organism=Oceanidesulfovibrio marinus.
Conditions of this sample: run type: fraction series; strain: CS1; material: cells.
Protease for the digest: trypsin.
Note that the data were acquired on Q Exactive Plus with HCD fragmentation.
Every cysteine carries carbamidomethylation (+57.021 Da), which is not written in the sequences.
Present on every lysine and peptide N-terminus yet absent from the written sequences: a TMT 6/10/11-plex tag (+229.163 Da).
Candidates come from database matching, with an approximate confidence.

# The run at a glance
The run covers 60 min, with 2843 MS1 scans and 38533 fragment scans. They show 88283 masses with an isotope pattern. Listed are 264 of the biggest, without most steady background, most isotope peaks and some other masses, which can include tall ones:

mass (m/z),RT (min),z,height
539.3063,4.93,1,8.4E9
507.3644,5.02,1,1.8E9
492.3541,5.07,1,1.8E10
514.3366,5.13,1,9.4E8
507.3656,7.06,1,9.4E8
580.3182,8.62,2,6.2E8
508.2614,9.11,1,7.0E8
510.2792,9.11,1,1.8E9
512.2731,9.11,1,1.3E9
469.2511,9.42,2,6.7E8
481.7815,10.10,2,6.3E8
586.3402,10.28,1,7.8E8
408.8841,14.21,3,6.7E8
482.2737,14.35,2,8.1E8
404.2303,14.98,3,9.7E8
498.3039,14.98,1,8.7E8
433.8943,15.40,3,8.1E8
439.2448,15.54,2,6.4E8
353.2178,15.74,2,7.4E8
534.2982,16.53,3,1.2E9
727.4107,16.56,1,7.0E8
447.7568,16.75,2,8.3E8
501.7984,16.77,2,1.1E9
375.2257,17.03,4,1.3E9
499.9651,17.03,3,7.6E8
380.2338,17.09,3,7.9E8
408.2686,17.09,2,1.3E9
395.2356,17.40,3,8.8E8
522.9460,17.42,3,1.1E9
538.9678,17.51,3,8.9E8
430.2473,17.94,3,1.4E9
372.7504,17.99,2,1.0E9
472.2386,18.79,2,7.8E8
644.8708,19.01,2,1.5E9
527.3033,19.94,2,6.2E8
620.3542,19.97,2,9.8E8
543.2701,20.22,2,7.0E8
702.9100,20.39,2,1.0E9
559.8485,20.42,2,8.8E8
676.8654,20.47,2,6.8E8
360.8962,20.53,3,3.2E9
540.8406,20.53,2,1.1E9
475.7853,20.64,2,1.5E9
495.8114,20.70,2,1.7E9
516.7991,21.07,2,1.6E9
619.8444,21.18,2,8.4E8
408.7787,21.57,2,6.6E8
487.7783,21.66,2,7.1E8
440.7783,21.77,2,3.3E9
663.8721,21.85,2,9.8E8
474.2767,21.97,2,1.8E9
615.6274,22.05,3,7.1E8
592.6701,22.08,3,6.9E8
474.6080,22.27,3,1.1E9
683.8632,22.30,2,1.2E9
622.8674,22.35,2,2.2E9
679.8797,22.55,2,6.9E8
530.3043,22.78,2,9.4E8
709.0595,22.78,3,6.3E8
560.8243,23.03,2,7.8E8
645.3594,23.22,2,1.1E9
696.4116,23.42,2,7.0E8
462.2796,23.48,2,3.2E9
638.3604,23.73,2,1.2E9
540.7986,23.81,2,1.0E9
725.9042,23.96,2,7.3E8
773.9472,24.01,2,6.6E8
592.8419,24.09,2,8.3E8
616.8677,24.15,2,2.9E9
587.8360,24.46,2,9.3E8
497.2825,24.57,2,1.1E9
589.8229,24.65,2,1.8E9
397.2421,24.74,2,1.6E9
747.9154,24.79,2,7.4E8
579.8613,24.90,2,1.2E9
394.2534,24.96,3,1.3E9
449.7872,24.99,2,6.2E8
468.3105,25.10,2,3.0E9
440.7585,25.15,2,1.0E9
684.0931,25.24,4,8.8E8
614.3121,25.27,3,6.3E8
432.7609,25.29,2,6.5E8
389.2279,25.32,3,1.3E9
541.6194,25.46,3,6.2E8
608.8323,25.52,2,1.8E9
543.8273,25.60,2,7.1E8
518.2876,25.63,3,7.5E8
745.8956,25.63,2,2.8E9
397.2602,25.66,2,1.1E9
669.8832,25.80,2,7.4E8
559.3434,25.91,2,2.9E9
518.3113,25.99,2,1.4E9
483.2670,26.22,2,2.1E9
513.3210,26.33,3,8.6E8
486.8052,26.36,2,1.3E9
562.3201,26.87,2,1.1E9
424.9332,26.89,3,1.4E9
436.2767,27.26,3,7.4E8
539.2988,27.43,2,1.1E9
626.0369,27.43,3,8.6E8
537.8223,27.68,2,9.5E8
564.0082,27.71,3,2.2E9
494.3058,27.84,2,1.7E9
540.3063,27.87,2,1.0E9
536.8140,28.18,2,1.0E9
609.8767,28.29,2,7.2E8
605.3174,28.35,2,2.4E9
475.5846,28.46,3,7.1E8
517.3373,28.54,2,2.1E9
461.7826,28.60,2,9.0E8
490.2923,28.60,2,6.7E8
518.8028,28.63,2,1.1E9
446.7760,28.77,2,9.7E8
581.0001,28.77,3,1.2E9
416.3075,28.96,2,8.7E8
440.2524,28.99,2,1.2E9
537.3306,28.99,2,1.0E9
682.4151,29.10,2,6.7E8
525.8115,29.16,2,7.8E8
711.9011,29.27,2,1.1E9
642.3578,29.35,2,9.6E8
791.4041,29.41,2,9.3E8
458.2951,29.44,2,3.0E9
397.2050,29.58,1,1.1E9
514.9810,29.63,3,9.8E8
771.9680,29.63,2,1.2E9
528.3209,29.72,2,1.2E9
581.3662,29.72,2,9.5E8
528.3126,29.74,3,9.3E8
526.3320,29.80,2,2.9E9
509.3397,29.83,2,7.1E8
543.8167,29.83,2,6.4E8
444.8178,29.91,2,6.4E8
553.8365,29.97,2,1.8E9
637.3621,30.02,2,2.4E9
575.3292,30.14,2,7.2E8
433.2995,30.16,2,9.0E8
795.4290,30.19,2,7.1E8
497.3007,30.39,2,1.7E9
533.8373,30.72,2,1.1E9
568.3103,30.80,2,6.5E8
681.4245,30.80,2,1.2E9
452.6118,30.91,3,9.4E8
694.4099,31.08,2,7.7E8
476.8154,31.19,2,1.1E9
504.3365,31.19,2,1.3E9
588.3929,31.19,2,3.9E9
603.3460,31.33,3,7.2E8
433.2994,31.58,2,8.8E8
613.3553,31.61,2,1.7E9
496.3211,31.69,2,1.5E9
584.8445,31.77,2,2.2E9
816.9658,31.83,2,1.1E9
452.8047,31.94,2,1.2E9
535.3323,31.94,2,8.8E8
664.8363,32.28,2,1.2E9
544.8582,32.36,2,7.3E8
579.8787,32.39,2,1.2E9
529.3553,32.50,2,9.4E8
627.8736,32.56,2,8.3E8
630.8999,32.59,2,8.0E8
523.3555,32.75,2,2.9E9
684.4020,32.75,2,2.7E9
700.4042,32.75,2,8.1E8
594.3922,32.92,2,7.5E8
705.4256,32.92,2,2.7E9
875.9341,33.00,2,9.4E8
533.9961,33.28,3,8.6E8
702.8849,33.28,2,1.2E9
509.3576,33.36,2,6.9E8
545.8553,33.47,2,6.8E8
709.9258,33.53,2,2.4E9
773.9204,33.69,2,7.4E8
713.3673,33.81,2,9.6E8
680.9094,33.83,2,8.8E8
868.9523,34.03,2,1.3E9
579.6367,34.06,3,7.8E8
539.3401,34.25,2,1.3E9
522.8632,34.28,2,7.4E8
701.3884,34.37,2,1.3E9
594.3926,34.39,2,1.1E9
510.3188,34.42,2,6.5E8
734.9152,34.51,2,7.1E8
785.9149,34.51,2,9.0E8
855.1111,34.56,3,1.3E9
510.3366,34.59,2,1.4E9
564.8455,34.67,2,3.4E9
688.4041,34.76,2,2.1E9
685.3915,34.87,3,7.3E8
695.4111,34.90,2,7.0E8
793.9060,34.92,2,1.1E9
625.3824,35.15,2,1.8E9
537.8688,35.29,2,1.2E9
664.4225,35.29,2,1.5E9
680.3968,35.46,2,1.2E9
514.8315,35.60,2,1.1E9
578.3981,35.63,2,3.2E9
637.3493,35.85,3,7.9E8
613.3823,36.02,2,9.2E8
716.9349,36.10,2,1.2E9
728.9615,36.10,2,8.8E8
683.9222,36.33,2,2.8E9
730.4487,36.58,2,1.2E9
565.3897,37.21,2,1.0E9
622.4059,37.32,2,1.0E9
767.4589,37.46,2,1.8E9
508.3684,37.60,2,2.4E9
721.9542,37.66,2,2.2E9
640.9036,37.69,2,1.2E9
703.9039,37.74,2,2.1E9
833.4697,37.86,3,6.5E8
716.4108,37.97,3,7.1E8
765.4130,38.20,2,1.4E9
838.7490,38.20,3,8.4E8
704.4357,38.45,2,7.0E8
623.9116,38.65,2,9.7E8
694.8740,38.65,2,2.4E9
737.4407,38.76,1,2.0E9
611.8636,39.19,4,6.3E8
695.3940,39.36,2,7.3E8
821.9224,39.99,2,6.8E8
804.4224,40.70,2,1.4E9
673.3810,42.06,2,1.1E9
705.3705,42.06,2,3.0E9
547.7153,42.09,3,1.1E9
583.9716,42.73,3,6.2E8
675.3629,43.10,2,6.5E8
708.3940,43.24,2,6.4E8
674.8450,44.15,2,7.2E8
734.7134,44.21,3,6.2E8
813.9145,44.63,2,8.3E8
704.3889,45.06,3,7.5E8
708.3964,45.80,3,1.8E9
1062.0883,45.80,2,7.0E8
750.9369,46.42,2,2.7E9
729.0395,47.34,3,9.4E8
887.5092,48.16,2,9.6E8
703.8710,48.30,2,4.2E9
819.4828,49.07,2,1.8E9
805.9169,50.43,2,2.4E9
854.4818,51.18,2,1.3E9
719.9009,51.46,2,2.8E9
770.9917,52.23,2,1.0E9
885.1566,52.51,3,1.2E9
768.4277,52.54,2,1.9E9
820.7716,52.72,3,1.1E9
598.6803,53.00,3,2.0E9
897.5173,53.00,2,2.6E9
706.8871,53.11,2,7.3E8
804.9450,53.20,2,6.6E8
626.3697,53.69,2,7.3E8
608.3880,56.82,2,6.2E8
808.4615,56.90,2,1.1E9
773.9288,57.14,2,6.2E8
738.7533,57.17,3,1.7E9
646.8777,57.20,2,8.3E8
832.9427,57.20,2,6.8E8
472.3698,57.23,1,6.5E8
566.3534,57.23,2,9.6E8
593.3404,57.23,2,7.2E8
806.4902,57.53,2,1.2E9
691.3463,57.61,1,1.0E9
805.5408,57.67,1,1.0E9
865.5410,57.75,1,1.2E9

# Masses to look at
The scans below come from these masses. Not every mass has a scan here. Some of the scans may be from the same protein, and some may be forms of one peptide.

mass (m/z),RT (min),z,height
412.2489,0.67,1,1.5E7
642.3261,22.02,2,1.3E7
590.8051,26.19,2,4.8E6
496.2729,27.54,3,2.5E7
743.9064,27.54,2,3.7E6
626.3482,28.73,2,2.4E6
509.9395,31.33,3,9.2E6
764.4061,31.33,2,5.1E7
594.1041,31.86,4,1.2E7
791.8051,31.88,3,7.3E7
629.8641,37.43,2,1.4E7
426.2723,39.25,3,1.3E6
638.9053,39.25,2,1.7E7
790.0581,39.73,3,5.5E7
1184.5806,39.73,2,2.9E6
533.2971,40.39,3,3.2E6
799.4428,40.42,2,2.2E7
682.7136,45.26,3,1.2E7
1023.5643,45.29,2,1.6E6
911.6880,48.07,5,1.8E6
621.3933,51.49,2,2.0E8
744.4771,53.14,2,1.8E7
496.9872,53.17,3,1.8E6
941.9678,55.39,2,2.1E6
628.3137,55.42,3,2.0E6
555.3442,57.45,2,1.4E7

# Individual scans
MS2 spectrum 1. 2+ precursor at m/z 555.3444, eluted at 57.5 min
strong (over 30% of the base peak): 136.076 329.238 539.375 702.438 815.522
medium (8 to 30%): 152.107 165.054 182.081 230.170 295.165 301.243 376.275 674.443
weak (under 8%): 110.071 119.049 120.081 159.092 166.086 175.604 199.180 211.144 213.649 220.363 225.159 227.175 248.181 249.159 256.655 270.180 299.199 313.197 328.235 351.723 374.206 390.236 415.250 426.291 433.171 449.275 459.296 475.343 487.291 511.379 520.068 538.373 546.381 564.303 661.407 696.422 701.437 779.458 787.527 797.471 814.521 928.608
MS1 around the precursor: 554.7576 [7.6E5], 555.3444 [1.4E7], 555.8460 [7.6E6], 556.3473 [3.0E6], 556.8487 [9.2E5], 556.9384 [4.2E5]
Putative peptide: VPLYILY
Reliability: 0.99
Protein: STAS domain-containing protein (DQK91_02215, A0A6P1ZLS5)
Labelled peaks:
imm. Y: 136.076
y1: 182.081
internal IL-CO: 199.180
internal PL: 211.144
internal IL: 227.175
tag ion: 230.170
y2: 295.165
a1: 301.243
b1: 329.238
internal PLY: 374.206
y3-H2O: 390.236
b2: 426.291
internal PLYI: 487.291
a3: 511.379
b3: 539.375
a4: 674.443
b4: 702.438
a5: 787.527
b5: 815.522
b6: 928.608

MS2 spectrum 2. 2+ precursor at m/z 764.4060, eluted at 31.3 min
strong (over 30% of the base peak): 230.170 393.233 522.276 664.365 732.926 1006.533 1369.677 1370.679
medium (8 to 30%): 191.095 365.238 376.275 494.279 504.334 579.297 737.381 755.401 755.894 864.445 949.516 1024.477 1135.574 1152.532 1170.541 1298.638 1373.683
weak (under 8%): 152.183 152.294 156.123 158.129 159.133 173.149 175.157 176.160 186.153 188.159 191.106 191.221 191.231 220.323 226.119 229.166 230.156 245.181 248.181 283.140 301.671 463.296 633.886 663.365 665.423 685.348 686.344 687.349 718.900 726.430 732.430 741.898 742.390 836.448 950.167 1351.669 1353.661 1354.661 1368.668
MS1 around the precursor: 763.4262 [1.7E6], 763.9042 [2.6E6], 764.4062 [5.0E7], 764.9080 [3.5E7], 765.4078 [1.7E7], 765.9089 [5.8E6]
Putative peptide: YEGWVCQK
Reliability: 0.99
Protein: DNA-binding protein (E8L03_11890, A0ABX6NHQ1)
Labelled peaks:
tag ion: 230.170
a1: 365.238
y1: 376.275
b1: 393.233
a2: 494.279
y2: 504.334
b2: 522.276
b3: 579.297
y3: 664.365
parent-H2O^2: 755.401
parent-NH3^2: 755.894
a5: 836.448
b5: 864.445
y5: 949.516
y6: 1006.533
b6: 1024.477
y7: 1135.574
b7: 1152.532

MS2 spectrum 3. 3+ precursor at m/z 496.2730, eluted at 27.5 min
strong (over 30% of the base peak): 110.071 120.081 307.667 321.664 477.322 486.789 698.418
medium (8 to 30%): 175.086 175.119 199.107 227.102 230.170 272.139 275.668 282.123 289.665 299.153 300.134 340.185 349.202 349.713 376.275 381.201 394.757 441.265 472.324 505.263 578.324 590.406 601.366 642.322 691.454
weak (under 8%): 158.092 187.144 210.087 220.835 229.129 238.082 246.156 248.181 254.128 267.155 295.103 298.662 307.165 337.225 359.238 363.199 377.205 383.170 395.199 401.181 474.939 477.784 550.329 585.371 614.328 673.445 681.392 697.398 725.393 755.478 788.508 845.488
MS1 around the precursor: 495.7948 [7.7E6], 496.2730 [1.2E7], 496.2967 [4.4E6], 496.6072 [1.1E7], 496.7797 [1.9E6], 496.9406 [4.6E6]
Putative peptide: M[Oxidation]QHFPEIIAR
Reliability: 0.99
Protein: DNA-binding protein (E8L03_11890, A0ABX6NHQ1)
Labelled peaks:
imm. H: 110.071
imm. F: 120.081
y1-NH3: 158.092
y1: 175.119
y2-NH3: 229.129
tag ion: 230.170
y2: 246.156
b3^2: 321.664
internal PEI: 340.185
y6^2: 349.713
y3: 359.238
b1: 377.205
b4^2: 395.199
b2-CH4SO: 441.265
y4: 472.324
parent-CH4SO^3: 474.939
b2: 505.263
b3-CH4SO: 578.324
y5: 601.366
a3: 614.328
b3: 642.322
y6-NH3: 681.392
y6: 698.418
b4-CH4SO: 725.393
y7: 845.488

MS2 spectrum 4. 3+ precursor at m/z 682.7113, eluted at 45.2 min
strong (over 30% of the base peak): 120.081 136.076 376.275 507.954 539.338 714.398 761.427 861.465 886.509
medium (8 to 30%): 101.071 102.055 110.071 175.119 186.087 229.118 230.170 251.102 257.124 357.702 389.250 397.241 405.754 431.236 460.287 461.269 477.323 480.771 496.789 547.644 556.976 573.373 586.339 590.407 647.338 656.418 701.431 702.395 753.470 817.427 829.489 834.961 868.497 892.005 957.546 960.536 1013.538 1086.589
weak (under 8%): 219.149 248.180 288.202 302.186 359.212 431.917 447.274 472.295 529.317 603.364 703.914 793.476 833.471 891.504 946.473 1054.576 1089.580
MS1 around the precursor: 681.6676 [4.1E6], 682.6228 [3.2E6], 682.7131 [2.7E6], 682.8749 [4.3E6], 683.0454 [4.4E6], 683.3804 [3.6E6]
Putative peptide: ELGGQFVEAGQQIATLR
Reliability: 0.99
Protein: Biotin attachment protein (E8L03_05445, A0ABX6NCS3)
Labelled peaks:
imm. Q: 101.071
imm. E: 102.055
imm. F: 120.081
y1: 175.119
internal GQ: 186.087
internal VE: 229.118
tag ion: 230.170
internal QQ: 257.124
y2: 288.202
b1: 359.212
y3: 389.250
y4: 460.287
b2: 472.295
b3: 529.317
y5: 573.373
b4: 586.339
y6: 701.431
b5: 714.398
y7: 829.489
a6: 833.471
b6: 861.465
y8-H2O: 868.497
y8: 886.509
y9: 957.546
b7: 960.536
y10: 1086.589
b8: 1089.580

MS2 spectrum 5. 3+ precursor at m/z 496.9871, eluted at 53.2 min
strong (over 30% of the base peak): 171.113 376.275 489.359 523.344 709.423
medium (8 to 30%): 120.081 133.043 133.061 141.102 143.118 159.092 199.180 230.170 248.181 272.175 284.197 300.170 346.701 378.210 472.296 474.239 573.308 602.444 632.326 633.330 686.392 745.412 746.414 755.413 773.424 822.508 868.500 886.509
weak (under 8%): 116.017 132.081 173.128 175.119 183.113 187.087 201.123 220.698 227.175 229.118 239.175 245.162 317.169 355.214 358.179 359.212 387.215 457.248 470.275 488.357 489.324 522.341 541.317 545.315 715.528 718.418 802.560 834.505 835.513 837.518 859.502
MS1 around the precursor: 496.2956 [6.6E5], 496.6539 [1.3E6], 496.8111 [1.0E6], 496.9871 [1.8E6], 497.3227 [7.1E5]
Putative peptide: DEVISIILK picked at isotope +1
Reliability: 0.98
Protein: Biotin attachment protein (E8L03_05445, A0ABX6NCS3)
Labelled peaks:
tag ion: 230.170
y1: 376.275
b2: 474.239
y2: 489.359
a3: 545.315
b3: 573.308
y3: 602.444
b4: 686.392
y4: 715.528
b5-H2O: 755.413
b5: 773.424
y5: 802.560
b6-H2O: 868.500
b6: 886.509

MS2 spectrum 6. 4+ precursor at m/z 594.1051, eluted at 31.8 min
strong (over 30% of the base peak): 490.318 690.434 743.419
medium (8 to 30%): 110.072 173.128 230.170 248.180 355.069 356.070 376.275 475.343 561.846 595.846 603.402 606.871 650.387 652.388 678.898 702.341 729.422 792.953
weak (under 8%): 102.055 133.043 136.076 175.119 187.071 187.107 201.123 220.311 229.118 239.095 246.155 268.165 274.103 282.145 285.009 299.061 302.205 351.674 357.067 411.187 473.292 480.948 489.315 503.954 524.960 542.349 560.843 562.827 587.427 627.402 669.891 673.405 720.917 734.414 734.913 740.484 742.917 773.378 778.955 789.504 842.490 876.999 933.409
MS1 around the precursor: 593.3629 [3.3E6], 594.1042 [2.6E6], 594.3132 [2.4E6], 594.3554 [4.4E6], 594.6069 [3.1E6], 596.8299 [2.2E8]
Putative peptide: KPINATESGEVVSLNK
Reliability: 0.99
Protein: Biotin attachment protein (E8L03_05445, A0ABX6NCS3)
Labelled peaks:
imm. E: 102.055
internal SL-CO: 173.128
internal GE: 187.071
internal VS: 187.107
internal SL: 201.123
internal EV: 229.118
tag ion: 230.170
internal ESG: 274.103
y3^2: 302.205
y1: 376.275
y2-NH3: 473.292
y2: 490.318
b6^2: 542.349
b1: 587.427
y3: 603.402
b7^2: 606.871
b8^2: 650.387
b9-H2O^2: 669.891
y4-NH3: 673.405
b9^2: 678.898
y4: 690.434
b10-H2O^2: 734.414
b10-H2O^2 13C: 734.913
b10^2: 743.419
y5: 789.504
b11^2: 792.953
b12^2: 842.490
b13-H2O^2: 876.999

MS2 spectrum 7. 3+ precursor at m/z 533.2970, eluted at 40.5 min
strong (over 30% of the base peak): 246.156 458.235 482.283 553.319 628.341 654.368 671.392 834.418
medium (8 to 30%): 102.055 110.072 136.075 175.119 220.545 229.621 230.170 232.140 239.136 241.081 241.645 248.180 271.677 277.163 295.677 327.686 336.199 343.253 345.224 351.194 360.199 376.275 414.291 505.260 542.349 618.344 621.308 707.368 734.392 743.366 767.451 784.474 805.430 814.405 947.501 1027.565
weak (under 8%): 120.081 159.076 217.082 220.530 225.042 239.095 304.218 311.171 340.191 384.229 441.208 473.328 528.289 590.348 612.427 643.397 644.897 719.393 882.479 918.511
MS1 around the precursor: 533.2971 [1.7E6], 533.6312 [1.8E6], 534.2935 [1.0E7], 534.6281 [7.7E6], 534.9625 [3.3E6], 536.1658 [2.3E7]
Putative peptide: LAQELADGIPDAR
Reliability: 0.99
Protein: Alpha/beta fold hydrolase (E8L03_13300, A0ABX6NHZ4)
Labelled peaks:
imm. E: 102.055
y1: 175.119
y4^2: 229.621
tag ion: 230.170
y2: 246.156
b1: 343.253
b2: 414.291
y4-NH3: 441.208
y4: 458.235
b3: 542.349
y6: 628.341
a4: 643.397
b4-NH3: 654.368
b4: 671.392
y7: 743.366
b5-NH3: 767.451
b5: 784.474
y8: 814.405
b8: 1027.565

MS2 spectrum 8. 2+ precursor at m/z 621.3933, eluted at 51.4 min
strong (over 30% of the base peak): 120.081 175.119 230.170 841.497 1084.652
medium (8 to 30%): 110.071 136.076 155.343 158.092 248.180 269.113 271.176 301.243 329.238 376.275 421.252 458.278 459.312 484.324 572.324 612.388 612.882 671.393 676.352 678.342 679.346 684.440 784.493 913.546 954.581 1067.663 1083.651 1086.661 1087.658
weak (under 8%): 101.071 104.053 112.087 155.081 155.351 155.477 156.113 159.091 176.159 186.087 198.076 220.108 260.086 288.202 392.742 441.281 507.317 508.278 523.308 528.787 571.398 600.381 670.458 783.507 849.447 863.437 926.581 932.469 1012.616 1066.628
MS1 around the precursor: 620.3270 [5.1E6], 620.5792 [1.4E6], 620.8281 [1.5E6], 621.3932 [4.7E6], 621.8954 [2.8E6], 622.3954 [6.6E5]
Putative peptide: VENVLGLLR
Reliability: 0.99
Protein: STAS domain-containing protein (DQK91_02215, A0A6P1ZLS5)
Labelled peaks:
imm. R-NH3: 112.087
y1-NH3: 158.092
y1: 175.119
tag ion: 230.170
y2-NH3: 271.176
y2: 288.202
a1: 301.243
b1: 329.238
y4-NH3: 441.281
b2: 458.278
y5: 571.398
b3: 572.324
parent-H2O^2: 612.388
parent-NH3^2: 612.882
y6: 670.458
b4: 671.393
b6: 841.497
y8: 913.546
a7: 926.581
b7: 954.581
b8: 1067.663

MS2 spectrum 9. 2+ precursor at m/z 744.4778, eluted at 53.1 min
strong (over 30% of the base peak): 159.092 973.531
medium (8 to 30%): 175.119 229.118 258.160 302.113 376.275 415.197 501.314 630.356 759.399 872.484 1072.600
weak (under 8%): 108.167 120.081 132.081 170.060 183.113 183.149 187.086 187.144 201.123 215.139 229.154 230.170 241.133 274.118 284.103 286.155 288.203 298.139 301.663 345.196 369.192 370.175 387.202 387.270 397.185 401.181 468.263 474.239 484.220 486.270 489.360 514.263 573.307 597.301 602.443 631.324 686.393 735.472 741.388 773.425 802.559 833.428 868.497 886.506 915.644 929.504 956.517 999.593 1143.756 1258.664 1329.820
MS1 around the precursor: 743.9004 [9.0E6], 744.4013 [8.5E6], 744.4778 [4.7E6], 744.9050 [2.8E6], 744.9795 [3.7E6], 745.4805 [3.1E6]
Putative peptide: DEVISIILK
Reliability: 0.90
Protein: Biotin attachment protein (E8L03_05445, A0ABX6NCS3)
Labelled peaks:
tag ion: 230.170
b1: 345.196
y1: 376.275
b2: 474.239
y2: 489.360
b3: 573.307
y3: 602.443
b4: 686.393
parent-H2O^2: 735.472
b5: 773.425
y5: 802.559
b6-H2O: 868.497
b6: 886.506
y6: 915.644
b7: 999.593
y8: 1143.756

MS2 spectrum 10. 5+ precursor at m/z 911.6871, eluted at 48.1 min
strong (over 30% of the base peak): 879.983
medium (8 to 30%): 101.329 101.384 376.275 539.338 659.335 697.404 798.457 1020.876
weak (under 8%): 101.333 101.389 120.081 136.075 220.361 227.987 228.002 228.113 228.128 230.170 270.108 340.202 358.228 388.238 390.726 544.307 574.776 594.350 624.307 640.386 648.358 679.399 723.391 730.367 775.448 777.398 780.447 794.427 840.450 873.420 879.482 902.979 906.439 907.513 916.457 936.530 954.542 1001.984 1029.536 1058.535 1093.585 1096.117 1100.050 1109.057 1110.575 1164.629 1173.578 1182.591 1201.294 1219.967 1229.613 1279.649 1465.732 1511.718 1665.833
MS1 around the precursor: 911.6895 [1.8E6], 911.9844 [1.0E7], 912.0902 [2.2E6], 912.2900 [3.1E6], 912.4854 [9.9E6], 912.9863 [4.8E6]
Putative peptide: ASPYEEQNVYTPHTGVLTFPELKPGDTVAGVTGTYK
Reliability: 0.99
Protein: Biotin attachment protein (E8L03_05445, A0ABX6NCS3)
Labelled peaks:
imm. F: 120.081
imm. Y: 136.075
tag ion: 230.170
internal PGD: 270.108
y4-H2O^2: 340.202
y1: 376.275
b2: 388.238
y5-H2O^2: 390.726
y2: 539.338
y3: 640.386
b4: 648.358
y4-H2O: 679.399
y4: 697.404
b5: 777.398
y5-H2O: 780.447
y5: 798.457
b13^2: 873.420
b6: 906.439
y7-H2O: 936.530
y7: 954.542
b16^2: 1001.984
b23^3: 1020.876
b17^2: 1058.535
y17^2: 1096.117
b18-H2O^2: 1100.050
b18^2: 1109.057
b26^3: 1110.575
b19-H2O^2: 1173.578
b19^2: 1182.591
b30^3: 1219.967
b9-H2O: 1229.613
b11: 1511.718
Probably co-isolated: QWDAWIAEAM[Oxidation]K (2+, m/z 911.99): b2 544.307, y3 594.350, b3 659.335, y4 723.391, b4 730.367, y5 794.427, y6 907.513, b5 916.457, b6 1029.536, y7 1093.585, y8 1164.629, y9 1279.649, y10 1465.732

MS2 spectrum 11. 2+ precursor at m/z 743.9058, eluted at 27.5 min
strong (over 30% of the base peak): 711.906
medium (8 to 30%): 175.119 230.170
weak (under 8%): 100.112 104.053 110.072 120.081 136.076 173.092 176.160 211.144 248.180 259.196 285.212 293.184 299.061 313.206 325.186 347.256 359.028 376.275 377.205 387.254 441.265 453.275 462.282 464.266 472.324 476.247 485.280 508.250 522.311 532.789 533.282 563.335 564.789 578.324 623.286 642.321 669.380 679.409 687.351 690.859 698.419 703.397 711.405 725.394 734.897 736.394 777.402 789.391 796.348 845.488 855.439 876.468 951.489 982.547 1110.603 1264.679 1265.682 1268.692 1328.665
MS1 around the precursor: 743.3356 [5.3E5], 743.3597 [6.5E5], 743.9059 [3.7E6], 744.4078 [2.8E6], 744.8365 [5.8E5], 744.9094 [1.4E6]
Same neutral mass as scan 3, at another charge and at about the same time. The peaks in common include scan 3's b1, b3, y1, y4, y6 and y7.
Putative peptide: M[Oxidation]QHFPEIIAR
Reliability: 0.99
Protein: DNA-binding protein (E8L03_11890, A0ABX6NHQ1)
Labelled peaks:
imm. M: 104.053
imm. H: 110.072
imm. F: 120.081
y1: 175.119
tag ion: 230.170
b1: 377.205
b2-CH4SO: 441.265
y4: 472.324
b6^2: 508.250
b7^2: 564.789
b3-CH4SO: 578.324
b3: 642.321
y6: 698.419
parent-CH4SO^2: 711.906
b4-CH4SO: 725.394
parent-H2O^2: 734.897
b4: 789.391
y7: 845.488
b6-CH4SO: 951.489
y8: 982.547
y9: 1110.603

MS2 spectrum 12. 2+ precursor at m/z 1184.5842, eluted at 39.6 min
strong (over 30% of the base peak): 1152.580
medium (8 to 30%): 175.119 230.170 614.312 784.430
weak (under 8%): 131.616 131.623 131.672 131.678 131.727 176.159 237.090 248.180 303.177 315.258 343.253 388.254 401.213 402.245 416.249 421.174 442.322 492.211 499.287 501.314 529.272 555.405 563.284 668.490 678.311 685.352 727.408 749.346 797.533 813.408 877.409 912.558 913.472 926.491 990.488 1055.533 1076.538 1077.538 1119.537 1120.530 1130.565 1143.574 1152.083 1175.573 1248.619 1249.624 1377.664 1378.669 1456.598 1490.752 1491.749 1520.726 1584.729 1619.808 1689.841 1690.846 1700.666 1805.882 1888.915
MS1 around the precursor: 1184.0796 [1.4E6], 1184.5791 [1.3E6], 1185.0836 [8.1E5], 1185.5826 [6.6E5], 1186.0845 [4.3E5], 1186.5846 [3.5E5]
Putative peptide: LVLLEDGGHSCNWEQPER
Reliability: 0.98
Protein: Alpha/beta fold hydrolase (E8L03_13300, A0ABX6NHZ4)
Labelled peaks:
y1: 175.119
tag ion: 230.170
a1: 315.258
b1: 343.253
y3: 401.213
b2: 442.322
y4: 529.272
b3: 555.405
b4: 668.490
b5: 797.533
b6: 912.558
parent-H2O^2: 1175.573
y12: 1456.598
y14: 1700.666
Probably co-isolated: WM[Oxidation]DAQLEATYEGPEVVQR (2+, m/z 1184.08): y2 303.177, y3 402.245, y4 501.314, b2 563.284, b3 678.311, y6 727.408, b4 749.346, y7 784.430, b5 877.409, y8 913.472, b6 990.488, y9 1076.538, b7 1119.537, y11 1248.619, y12 1377.664, y13 1490.752, y15 1689.841

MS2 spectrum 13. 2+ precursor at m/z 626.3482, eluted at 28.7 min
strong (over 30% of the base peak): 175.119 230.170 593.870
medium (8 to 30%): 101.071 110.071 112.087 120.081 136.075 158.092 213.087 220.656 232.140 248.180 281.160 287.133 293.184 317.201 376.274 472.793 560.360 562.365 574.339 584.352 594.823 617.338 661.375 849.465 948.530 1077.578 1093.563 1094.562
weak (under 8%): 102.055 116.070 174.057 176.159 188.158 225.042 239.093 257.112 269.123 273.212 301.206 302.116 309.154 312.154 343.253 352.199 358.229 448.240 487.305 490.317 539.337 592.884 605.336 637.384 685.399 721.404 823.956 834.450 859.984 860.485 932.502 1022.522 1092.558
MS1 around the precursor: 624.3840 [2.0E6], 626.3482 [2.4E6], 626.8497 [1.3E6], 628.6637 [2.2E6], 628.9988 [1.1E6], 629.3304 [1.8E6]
Putative peptide: SGLSFQVER
Reliability: 0.99
Protein: Phosphoenolpyruvate synthase (E8L03_16700, A0ABX6NJS7)
Labelled peaks:
imm. Q: 101.071
imm. E: 102.055
imm. R-NH3: 112.087
imm. F: 120.081
y1-NH3: 158.092
y1: 175.119
tag ion: 230.170
y2-NH3: 287.133
b1: 317.201
b3: 487.305
b4: 574.339
parent-H2O^2: 617.338
b5: 721.404
b6: 849.465
b7: 948.530
b8: 1077.578

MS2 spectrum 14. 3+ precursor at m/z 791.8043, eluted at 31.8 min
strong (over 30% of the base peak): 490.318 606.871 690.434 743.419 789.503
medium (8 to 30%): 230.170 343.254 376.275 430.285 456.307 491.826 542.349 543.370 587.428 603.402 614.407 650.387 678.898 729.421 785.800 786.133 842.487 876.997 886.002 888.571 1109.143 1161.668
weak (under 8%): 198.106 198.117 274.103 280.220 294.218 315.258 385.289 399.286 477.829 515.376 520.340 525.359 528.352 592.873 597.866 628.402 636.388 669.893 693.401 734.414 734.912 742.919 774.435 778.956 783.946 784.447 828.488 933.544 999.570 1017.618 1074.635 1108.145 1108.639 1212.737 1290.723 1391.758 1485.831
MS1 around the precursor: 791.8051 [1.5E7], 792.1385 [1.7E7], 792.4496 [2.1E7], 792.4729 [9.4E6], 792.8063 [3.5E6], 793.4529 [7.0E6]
The same neutral mass as scan 6, in a different charge state and at about the same time. Shared peaks include scan 6's b9^2, b10^2, b12^2, y1, y2, y3, y4 and y5.
Putative peptide: KPINATESGEVVSLNK
Reliability: 0.99
Protein: Biotin attachment protein (E8L03_05445, A0ABX6NCS3)
Labelled peaks:
tag ion: 230.170
internal ESG: 274.103
b1^2: 294.218
y1: 376.275
b3^2: 399.286
b4^2: 456.307
y2: 490.318
b5^2: 491.826
b6^2: 542.349
b1: 587.428
b7-H2O^2: 597.866
y3: 603.402
b7^2: 606.871
b8^2: 650.387
b9-H2O^2: 669.893
b9^2: 678.898
y4: 690.434
b10-H2O^2: 734.414
b10-NH3^2: 734.912
b10^2: 743.419
b11-H2O^2: 783.946
b11-NH3^2: 784.447
parent-H2O^3: 785.800
parent-NH3^3: 786.133
y5: 789.503
b12^2: 842.487
b13-H2O^2: 876.997
b13^2: 886.002
y6: 888.571
b14-H2O^2: 933.544
b15^2: 999.570
y7: 1017.618
y8: 1074.635
y9: 1161.668
b7: 1212.737
y11: 1391.758
b10: 1485.831

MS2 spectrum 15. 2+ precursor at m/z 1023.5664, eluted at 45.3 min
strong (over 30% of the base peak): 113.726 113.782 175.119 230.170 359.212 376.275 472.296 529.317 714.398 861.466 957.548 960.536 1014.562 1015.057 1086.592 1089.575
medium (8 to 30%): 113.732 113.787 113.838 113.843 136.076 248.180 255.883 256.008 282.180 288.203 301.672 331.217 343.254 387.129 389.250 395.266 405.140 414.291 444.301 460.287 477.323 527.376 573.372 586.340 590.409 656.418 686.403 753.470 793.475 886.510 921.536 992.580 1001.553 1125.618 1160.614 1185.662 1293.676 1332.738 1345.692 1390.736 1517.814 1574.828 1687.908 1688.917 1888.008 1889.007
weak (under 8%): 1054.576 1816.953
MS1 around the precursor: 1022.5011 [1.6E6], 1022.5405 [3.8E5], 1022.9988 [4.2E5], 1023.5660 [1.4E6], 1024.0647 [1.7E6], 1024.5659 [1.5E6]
Same neutral mass as scan 4, in a different charge state and at about the same time. The peaks in common include that scan's y1, y2, y3, y4, y5, y8, y9 and y10.
Putative peptide: ELGGQFVEAGQQIATLR
Reliability: 0.99
Protein: Biotin attachment protein (E8L03_05445, A0ABX6NCS3)
Labelled peaks:
y1: 175.119
tag ion: 230.170
y2: 288.203
a1: 331.217
b1: 359.212
y3: 389.250
a2: 444.301
y4: 460.287
b2: 472.296
b3: 529.317
y5: 573.372
b4: 586.340
a5: 686.403
b5: 714.398
b6: 861.466
y8: 886.510
y9: 957.548
b7: 960.536
parent-H2O^2: 1014.562
parent-NH3^2: 1015.057
y10: 1086.592
b8: 1089.575
b9: 1160.614
y11: 1185.662
y12: 1332.738
b11: 1345.692
y14: 1517.814
y15: 1574.828
y16: 1687.908
y16 13C: 1688.917

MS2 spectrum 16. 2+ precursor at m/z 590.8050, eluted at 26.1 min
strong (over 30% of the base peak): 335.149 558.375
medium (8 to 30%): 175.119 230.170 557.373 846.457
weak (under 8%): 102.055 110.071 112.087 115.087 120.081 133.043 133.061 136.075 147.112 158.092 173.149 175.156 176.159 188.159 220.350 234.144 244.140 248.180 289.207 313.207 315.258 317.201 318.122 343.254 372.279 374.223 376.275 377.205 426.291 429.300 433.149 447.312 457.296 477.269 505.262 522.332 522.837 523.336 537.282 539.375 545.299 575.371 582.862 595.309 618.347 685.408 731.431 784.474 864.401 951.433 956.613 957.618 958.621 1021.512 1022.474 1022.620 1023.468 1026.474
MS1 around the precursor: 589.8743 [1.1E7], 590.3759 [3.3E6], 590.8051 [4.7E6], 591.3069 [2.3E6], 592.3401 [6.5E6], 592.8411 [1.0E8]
Putative peptide: SGMLLDCR
Reliability: 0.99
Protein: STAS domain-containing protein (DQK91_02215, A0A6P1ZLS5)
Labelled peaks:
imm. R-NH3: 112.087
imm. C(cam): 133.043
y1-NH3: 158.092
y1: 175.119
tag ion: 230.170
a1: 289.207
b1: 317.201
y2-NH3: 318.122
y2: 335.149
b2: 374.223
y3-NH3: 433.149
a3: 477.269
b3: 505.262
b4: 618.347
b5: 731.431
b6: 846.457
y7: 864.401

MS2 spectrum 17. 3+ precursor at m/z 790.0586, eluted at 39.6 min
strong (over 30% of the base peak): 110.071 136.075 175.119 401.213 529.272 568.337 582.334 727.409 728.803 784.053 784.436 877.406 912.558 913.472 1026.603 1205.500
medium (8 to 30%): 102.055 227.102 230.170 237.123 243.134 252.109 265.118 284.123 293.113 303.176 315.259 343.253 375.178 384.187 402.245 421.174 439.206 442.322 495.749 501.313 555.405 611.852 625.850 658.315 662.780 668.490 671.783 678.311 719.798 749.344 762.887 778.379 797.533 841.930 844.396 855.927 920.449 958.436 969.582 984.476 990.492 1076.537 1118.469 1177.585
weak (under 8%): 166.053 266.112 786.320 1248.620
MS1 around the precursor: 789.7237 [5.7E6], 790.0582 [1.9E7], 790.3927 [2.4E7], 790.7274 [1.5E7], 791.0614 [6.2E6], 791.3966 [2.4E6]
The same neutral mass as scan 12, in a different charge state and at about the same time. Shared peaks include scan 12's b2, b3, b4, b5, b6, y1, y3 and y4.
Putative peptide: LVLLEDGGHSCNWEQPER
Reliability: 0.99
Protein: Alpha/beta fold hydrolase (E8L03_13300, A0ABX6NHZ4)
Labelled peaks:
imm. E: 102.055
imm. H: 110.071
y1: 175.119
internal PE: 227.102
tag ion: 230.170
internal LE: 243.134
internal GGH: 252.109
a1: 315.259
b1: 343.253
y3-NH3: 384.187
y3: 401.213
b2: 442.322
y4: 529.272
b3: 555.405
b9^2: 582.334
b10^2: 625.850
y5: 658.315
y10-H2O^2: 662.780
b4: 668.490
y10^2: 671.783
y12-H2O^2: 719.798
y12^2: 728.803
b12^2: 762.887
parent-H2O^3: 784.053
y13^2: 786.320
b5: 797.533
y6: 844.396
b13^2: 855.927
b6: 912.558
b14^2: 920.449
y7: 958.436
b7: 969.582
b15^2: 984.476
b8: 1026.603
y8: 1118.469
y9: 1205.500

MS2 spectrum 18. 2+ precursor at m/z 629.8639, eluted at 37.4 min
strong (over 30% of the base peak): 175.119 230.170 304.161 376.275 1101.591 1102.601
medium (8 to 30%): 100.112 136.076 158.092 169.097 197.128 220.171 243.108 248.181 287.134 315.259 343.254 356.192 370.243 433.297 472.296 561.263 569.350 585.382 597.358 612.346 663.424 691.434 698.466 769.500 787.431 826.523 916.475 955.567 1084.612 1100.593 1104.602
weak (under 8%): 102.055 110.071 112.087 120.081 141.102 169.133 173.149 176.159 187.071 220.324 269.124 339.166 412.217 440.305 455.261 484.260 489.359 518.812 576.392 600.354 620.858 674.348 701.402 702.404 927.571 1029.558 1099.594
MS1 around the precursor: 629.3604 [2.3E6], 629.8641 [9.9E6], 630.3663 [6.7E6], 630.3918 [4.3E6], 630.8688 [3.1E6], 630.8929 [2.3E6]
Putative peptide: IELLAGEER
Reliability: 0.99
Protein: Phosphoenolpyruvate synthase (E8L03_16700, A0ABX6NJS7)
Labelled peaks:
imm. E: 102.055
imm. R-NH3: 112.087
y1-NH3: 158.092
y1: 175.119
tag ion: 230.170
y2-NH3: 287.134
y2: 304.161
a1: 315.259
b1: 343.254
b2: 472.296
y5: 561.263
b3: 585.382
parent-H2O^2: 620.858
y6: 674.348
b4: 698.466
b5: 769.500
y7: 787.431
b6: 826.523
y8: 916.475
a7: 927.571
b7: 955.567
b8: 1084.612

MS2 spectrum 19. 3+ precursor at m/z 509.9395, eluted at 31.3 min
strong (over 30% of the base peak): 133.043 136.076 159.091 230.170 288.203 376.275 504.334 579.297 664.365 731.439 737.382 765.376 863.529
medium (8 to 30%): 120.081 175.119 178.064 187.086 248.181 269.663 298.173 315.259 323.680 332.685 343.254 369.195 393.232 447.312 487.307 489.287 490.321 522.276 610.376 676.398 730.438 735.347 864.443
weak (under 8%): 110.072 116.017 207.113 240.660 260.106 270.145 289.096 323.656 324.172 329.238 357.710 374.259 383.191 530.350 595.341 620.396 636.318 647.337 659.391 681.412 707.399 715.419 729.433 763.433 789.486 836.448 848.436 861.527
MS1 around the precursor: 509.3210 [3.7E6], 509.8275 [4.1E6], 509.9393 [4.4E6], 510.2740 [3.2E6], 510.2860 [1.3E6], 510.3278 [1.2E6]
The same neutral mass as scan 2, in a different charge state and at about the same time. The peaks in common include scan 2's b1, b2, b3, b5, y1, y2 and y3.
Putative peptide: YEGWVCQK
Reliability: 0.99
Protein: DNA-binding protein (E8L03_11890, A0ABX6NHQ1)
Labelled peaks:
imm. C(cam): 133.043
imm. Y: 136.076
imm. W: 159.091
tag ion: 230.170
internal VC: 260.106
internal CQ: 289.096
y3-NH3^2: 324.172
y3^2: 332.685
y1: 376.275
b1: 393.232
y2-NH3: 487.307
y2: 504.334
b2: 522.276
b3: 579.297
y3-NH3: 647.337
y3: 664.365
a4: 737.382
y4: 763.433
b4: 765.376
a5: 836.448
b5: 864.443

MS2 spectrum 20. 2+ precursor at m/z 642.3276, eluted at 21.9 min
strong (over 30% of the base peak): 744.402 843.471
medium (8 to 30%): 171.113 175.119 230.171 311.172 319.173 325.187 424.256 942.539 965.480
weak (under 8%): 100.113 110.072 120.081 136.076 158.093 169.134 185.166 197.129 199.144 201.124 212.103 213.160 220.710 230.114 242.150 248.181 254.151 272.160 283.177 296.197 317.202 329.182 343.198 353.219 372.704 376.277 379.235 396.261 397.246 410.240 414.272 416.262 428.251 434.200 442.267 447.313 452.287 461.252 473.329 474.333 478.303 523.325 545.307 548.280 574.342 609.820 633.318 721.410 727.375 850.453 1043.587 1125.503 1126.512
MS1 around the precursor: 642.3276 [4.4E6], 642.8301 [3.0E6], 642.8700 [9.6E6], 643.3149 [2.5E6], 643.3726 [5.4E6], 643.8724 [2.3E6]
Putative peptide: SSGLFEDGSR
Reliability: 0.99
Protein: Phosphoenolpyruvate synthase (E8L03_16700, A0ABX6NJS7)
Labelled peaks:
imm. F: 120.081
y1-NH3: 158.093
y1: 175.119
tag ion: 230.171
b1: 317.202
y3: 319.173
y4: 434.200
b3: 461.252
b4: 574.342
parent-H2O^2: 633.318
b5: 721.410
b6: 850.453
b7: 965.480

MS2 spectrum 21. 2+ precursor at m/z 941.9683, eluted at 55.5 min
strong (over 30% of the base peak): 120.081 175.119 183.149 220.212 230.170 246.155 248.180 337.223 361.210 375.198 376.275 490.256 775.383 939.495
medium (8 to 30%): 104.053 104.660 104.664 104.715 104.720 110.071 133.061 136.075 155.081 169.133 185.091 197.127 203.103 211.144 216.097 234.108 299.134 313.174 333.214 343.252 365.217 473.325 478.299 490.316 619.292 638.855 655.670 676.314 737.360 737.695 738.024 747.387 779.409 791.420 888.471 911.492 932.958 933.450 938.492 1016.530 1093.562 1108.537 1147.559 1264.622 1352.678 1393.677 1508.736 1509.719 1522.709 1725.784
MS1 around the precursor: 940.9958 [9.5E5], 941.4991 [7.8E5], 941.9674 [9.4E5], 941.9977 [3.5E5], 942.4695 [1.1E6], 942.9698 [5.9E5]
Putative peptide: MEEGVIQMFVDEAR
Reliability: 0.99
Protein: STAS domain-containing protein (DQK91_02215, A0A6P1ZLS5)
Labelled peaks:
imm. M: 104.053
imm. F: 120.081
y1: 175.119
tag ion: 230.170
y2: 246.155
a1: 333.214
b1: 361.210
y3: 375.198
b2: 490.256
b3: 619.292
b4: 676.314
a5: 747.387
b5: 775.383
b6: 888.471
parent-H2O^2: 932.958
parent-NH3^2: 933.450
b7: 1016.530
y9: 1108.537
b8: 1147.559
y11: 1264.622
y12: 1393.677
b11: 1508.736
y13: 1522.709

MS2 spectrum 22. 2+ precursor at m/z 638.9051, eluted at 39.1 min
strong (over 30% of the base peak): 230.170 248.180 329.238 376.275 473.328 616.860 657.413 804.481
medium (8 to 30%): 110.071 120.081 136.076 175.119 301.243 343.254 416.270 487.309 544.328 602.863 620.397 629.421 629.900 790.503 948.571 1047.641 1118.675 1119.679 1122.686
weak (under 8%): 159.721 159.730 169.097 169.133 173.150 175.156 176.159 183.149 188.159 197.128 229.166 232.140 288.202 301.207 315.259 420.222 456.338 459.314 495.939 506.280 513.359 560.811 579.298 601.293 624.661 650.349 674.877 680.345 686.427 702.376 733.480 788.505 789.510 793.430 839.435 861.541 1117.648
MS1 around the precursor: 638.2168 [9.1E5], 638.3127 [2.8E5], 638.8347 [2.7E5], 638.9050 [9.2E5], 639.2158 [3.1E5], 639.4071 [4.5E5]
Putative peptide: VSAGIFPK
Reliability: 0.99
Protein: Phosphoenolpyruvate synthase (E8L03_16700, A0ABX6NJS7)
Labelled peaks:
imm. F: 120.081
tag ion: 230.170
a1: 301.243
b1: 329.238
y1: 376.275
b2: 416.270
a3: 459.314
y2: 473.328
b3: 487.309
b4: 544.328
y3: 620.397
a5: 629.421
parent-H2O^2: 629.900
b5: 657.413
y4: 733.480
y5: 790.503
b6: 804.481
y6: 861.541
y7: 948.571

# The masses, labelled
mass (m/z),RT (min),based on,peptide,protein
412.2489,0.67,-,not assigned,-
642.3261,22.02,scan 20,SSGLFEDGSR,Phosphoenolpyruvate synthase (A0ABX6NJS7)
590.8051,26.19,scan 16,SGMLLDCR,STAS domain-containing protein (A0A6P1ZLS5)
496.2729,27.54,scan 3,M[Oxidation]QHFPEIIAR,DNA-binding protein (A0ABX6NHQ1)
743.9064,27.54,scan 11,M[Oxidation]QHFPEIIAR,DNA-binding protein (A0ABX6NHQ1)
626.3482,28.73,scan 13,SGLSFQVER,Phosphoenolpyruvate synthase (A0ABX6NJS7)
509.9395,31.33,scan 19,YEGWVCQK,DNA-binding protein (A0ABX6NHQ1)
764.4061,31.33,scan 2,YEGWVCQK,DNA-binding protein (A0ABX6NHQ1)
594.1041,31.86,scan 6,KPINATESGEVVSLNK,Biotin attachment protein (A0ABX6NCS3)
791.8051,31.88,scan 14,KPINATESGEVVSLNK,Biotin attachment protein (A0ABX6NCS3)
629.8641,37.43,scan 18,IELLAGEER,Phosphoenolpyruvate synthase (A0ABX6NJS7)
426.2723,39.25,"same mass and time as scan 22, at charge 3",VSAGIFPK,Phosphoenolpyruvate synthase (A0ABX6NJS7)
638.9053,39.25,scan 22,VSAGIFPK,Phosphoenolpyruvate synthase (A0ABX6NJS7)
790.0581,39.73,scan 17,LVLLEDGGHSCNWEQPER,Alpha/beta fold hydrolase (A0ABX6NHZ4)
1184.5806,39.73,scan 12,LVLLEDGGHSCNWEQPER,Alpha/beta fold hydrolase (A0ABX6NHZ4)
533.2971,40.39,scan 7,LAQELADGIPDAR,Alpha/beta fold hydrolase (A0ABX6NHZ4)
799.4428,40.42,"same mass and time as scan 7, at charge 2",LAQELADGIPDAR,Alpha/beta fold hydrolase (A0ABX6NHZ4)
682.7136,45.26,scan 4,ELGGQFVEAGQQIATLR,Biotin attachment protein (A0ABX6NCS3)
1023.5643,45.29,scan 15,ELGGQFVEAGQQIATLR,Biotin attachment protein (A0ABX6NCS3)
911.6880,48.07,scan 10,ASPYEEQNVYTPHTGVLTFPELKPGDTVAGVTGTYK,Biotin attachment protein (A0ABX6NCS3)
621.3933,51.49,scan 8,VENVLGLLR,STAS domain-containing protein (A0A6P1ZLS5)
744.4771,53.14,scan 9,DEVISIILK,Biotin attachment protein (A0ABX6NCS3)
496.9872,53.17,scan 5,DEVISIILK picked at isotope +1,Biotin attachment protein (A0ABX6NCS3)
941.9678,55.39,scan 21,MEEGVIQMFVDEAR,STAS domain-containing protein (A0A6P1ZLS5)
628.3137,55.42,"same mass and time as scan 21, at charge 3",MEEGVIQMFVDEAR,STAS domain-containing protein (A0A6P1ZLS5)
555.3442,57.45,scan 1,VPLYILY,STAS domain-containing protein (A0A6P1ZLS5)

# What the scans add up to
- Scans 1, 8, 16 and 21: 4 peptides of STAS domain-containing protein (DQK91_02215, A0A6P1ZLS5). These scans cover residues 1-14, 68-76, 195-202 and 219-225 of its 421 residues.
- Scans 2, 3, 11 and 19: 2 peptides of DNA-binding protein (E8L03_11890, A0ABX6NHQ1). These scans cover residues 1-18 of its 71 residues.
- Scans 4, 5, 6, 9, 10, 14 and 15: 4 peptides of Biotin attachment protein (E8L03_05445, A0ABX6NCS3). These scans cover residues 13-48, 65-97 and 103-111 of its 216 residues.
- Scans 7, 12 and 17: 2 peptides of Alpha/beta fold hydrolase (E8L03_13300, A0ABX6NHZ4). These scans cover residues 221-251 of its 264 residues.
- Scans 13, 18, 20 and 22: 4 peptides of Phosphoenolpyruvate synthase (E8L03_16700, A0ABX6NJS7). These scans cover residues 237-246, 342-350, 555-563 and 703-710 of its 843 residues.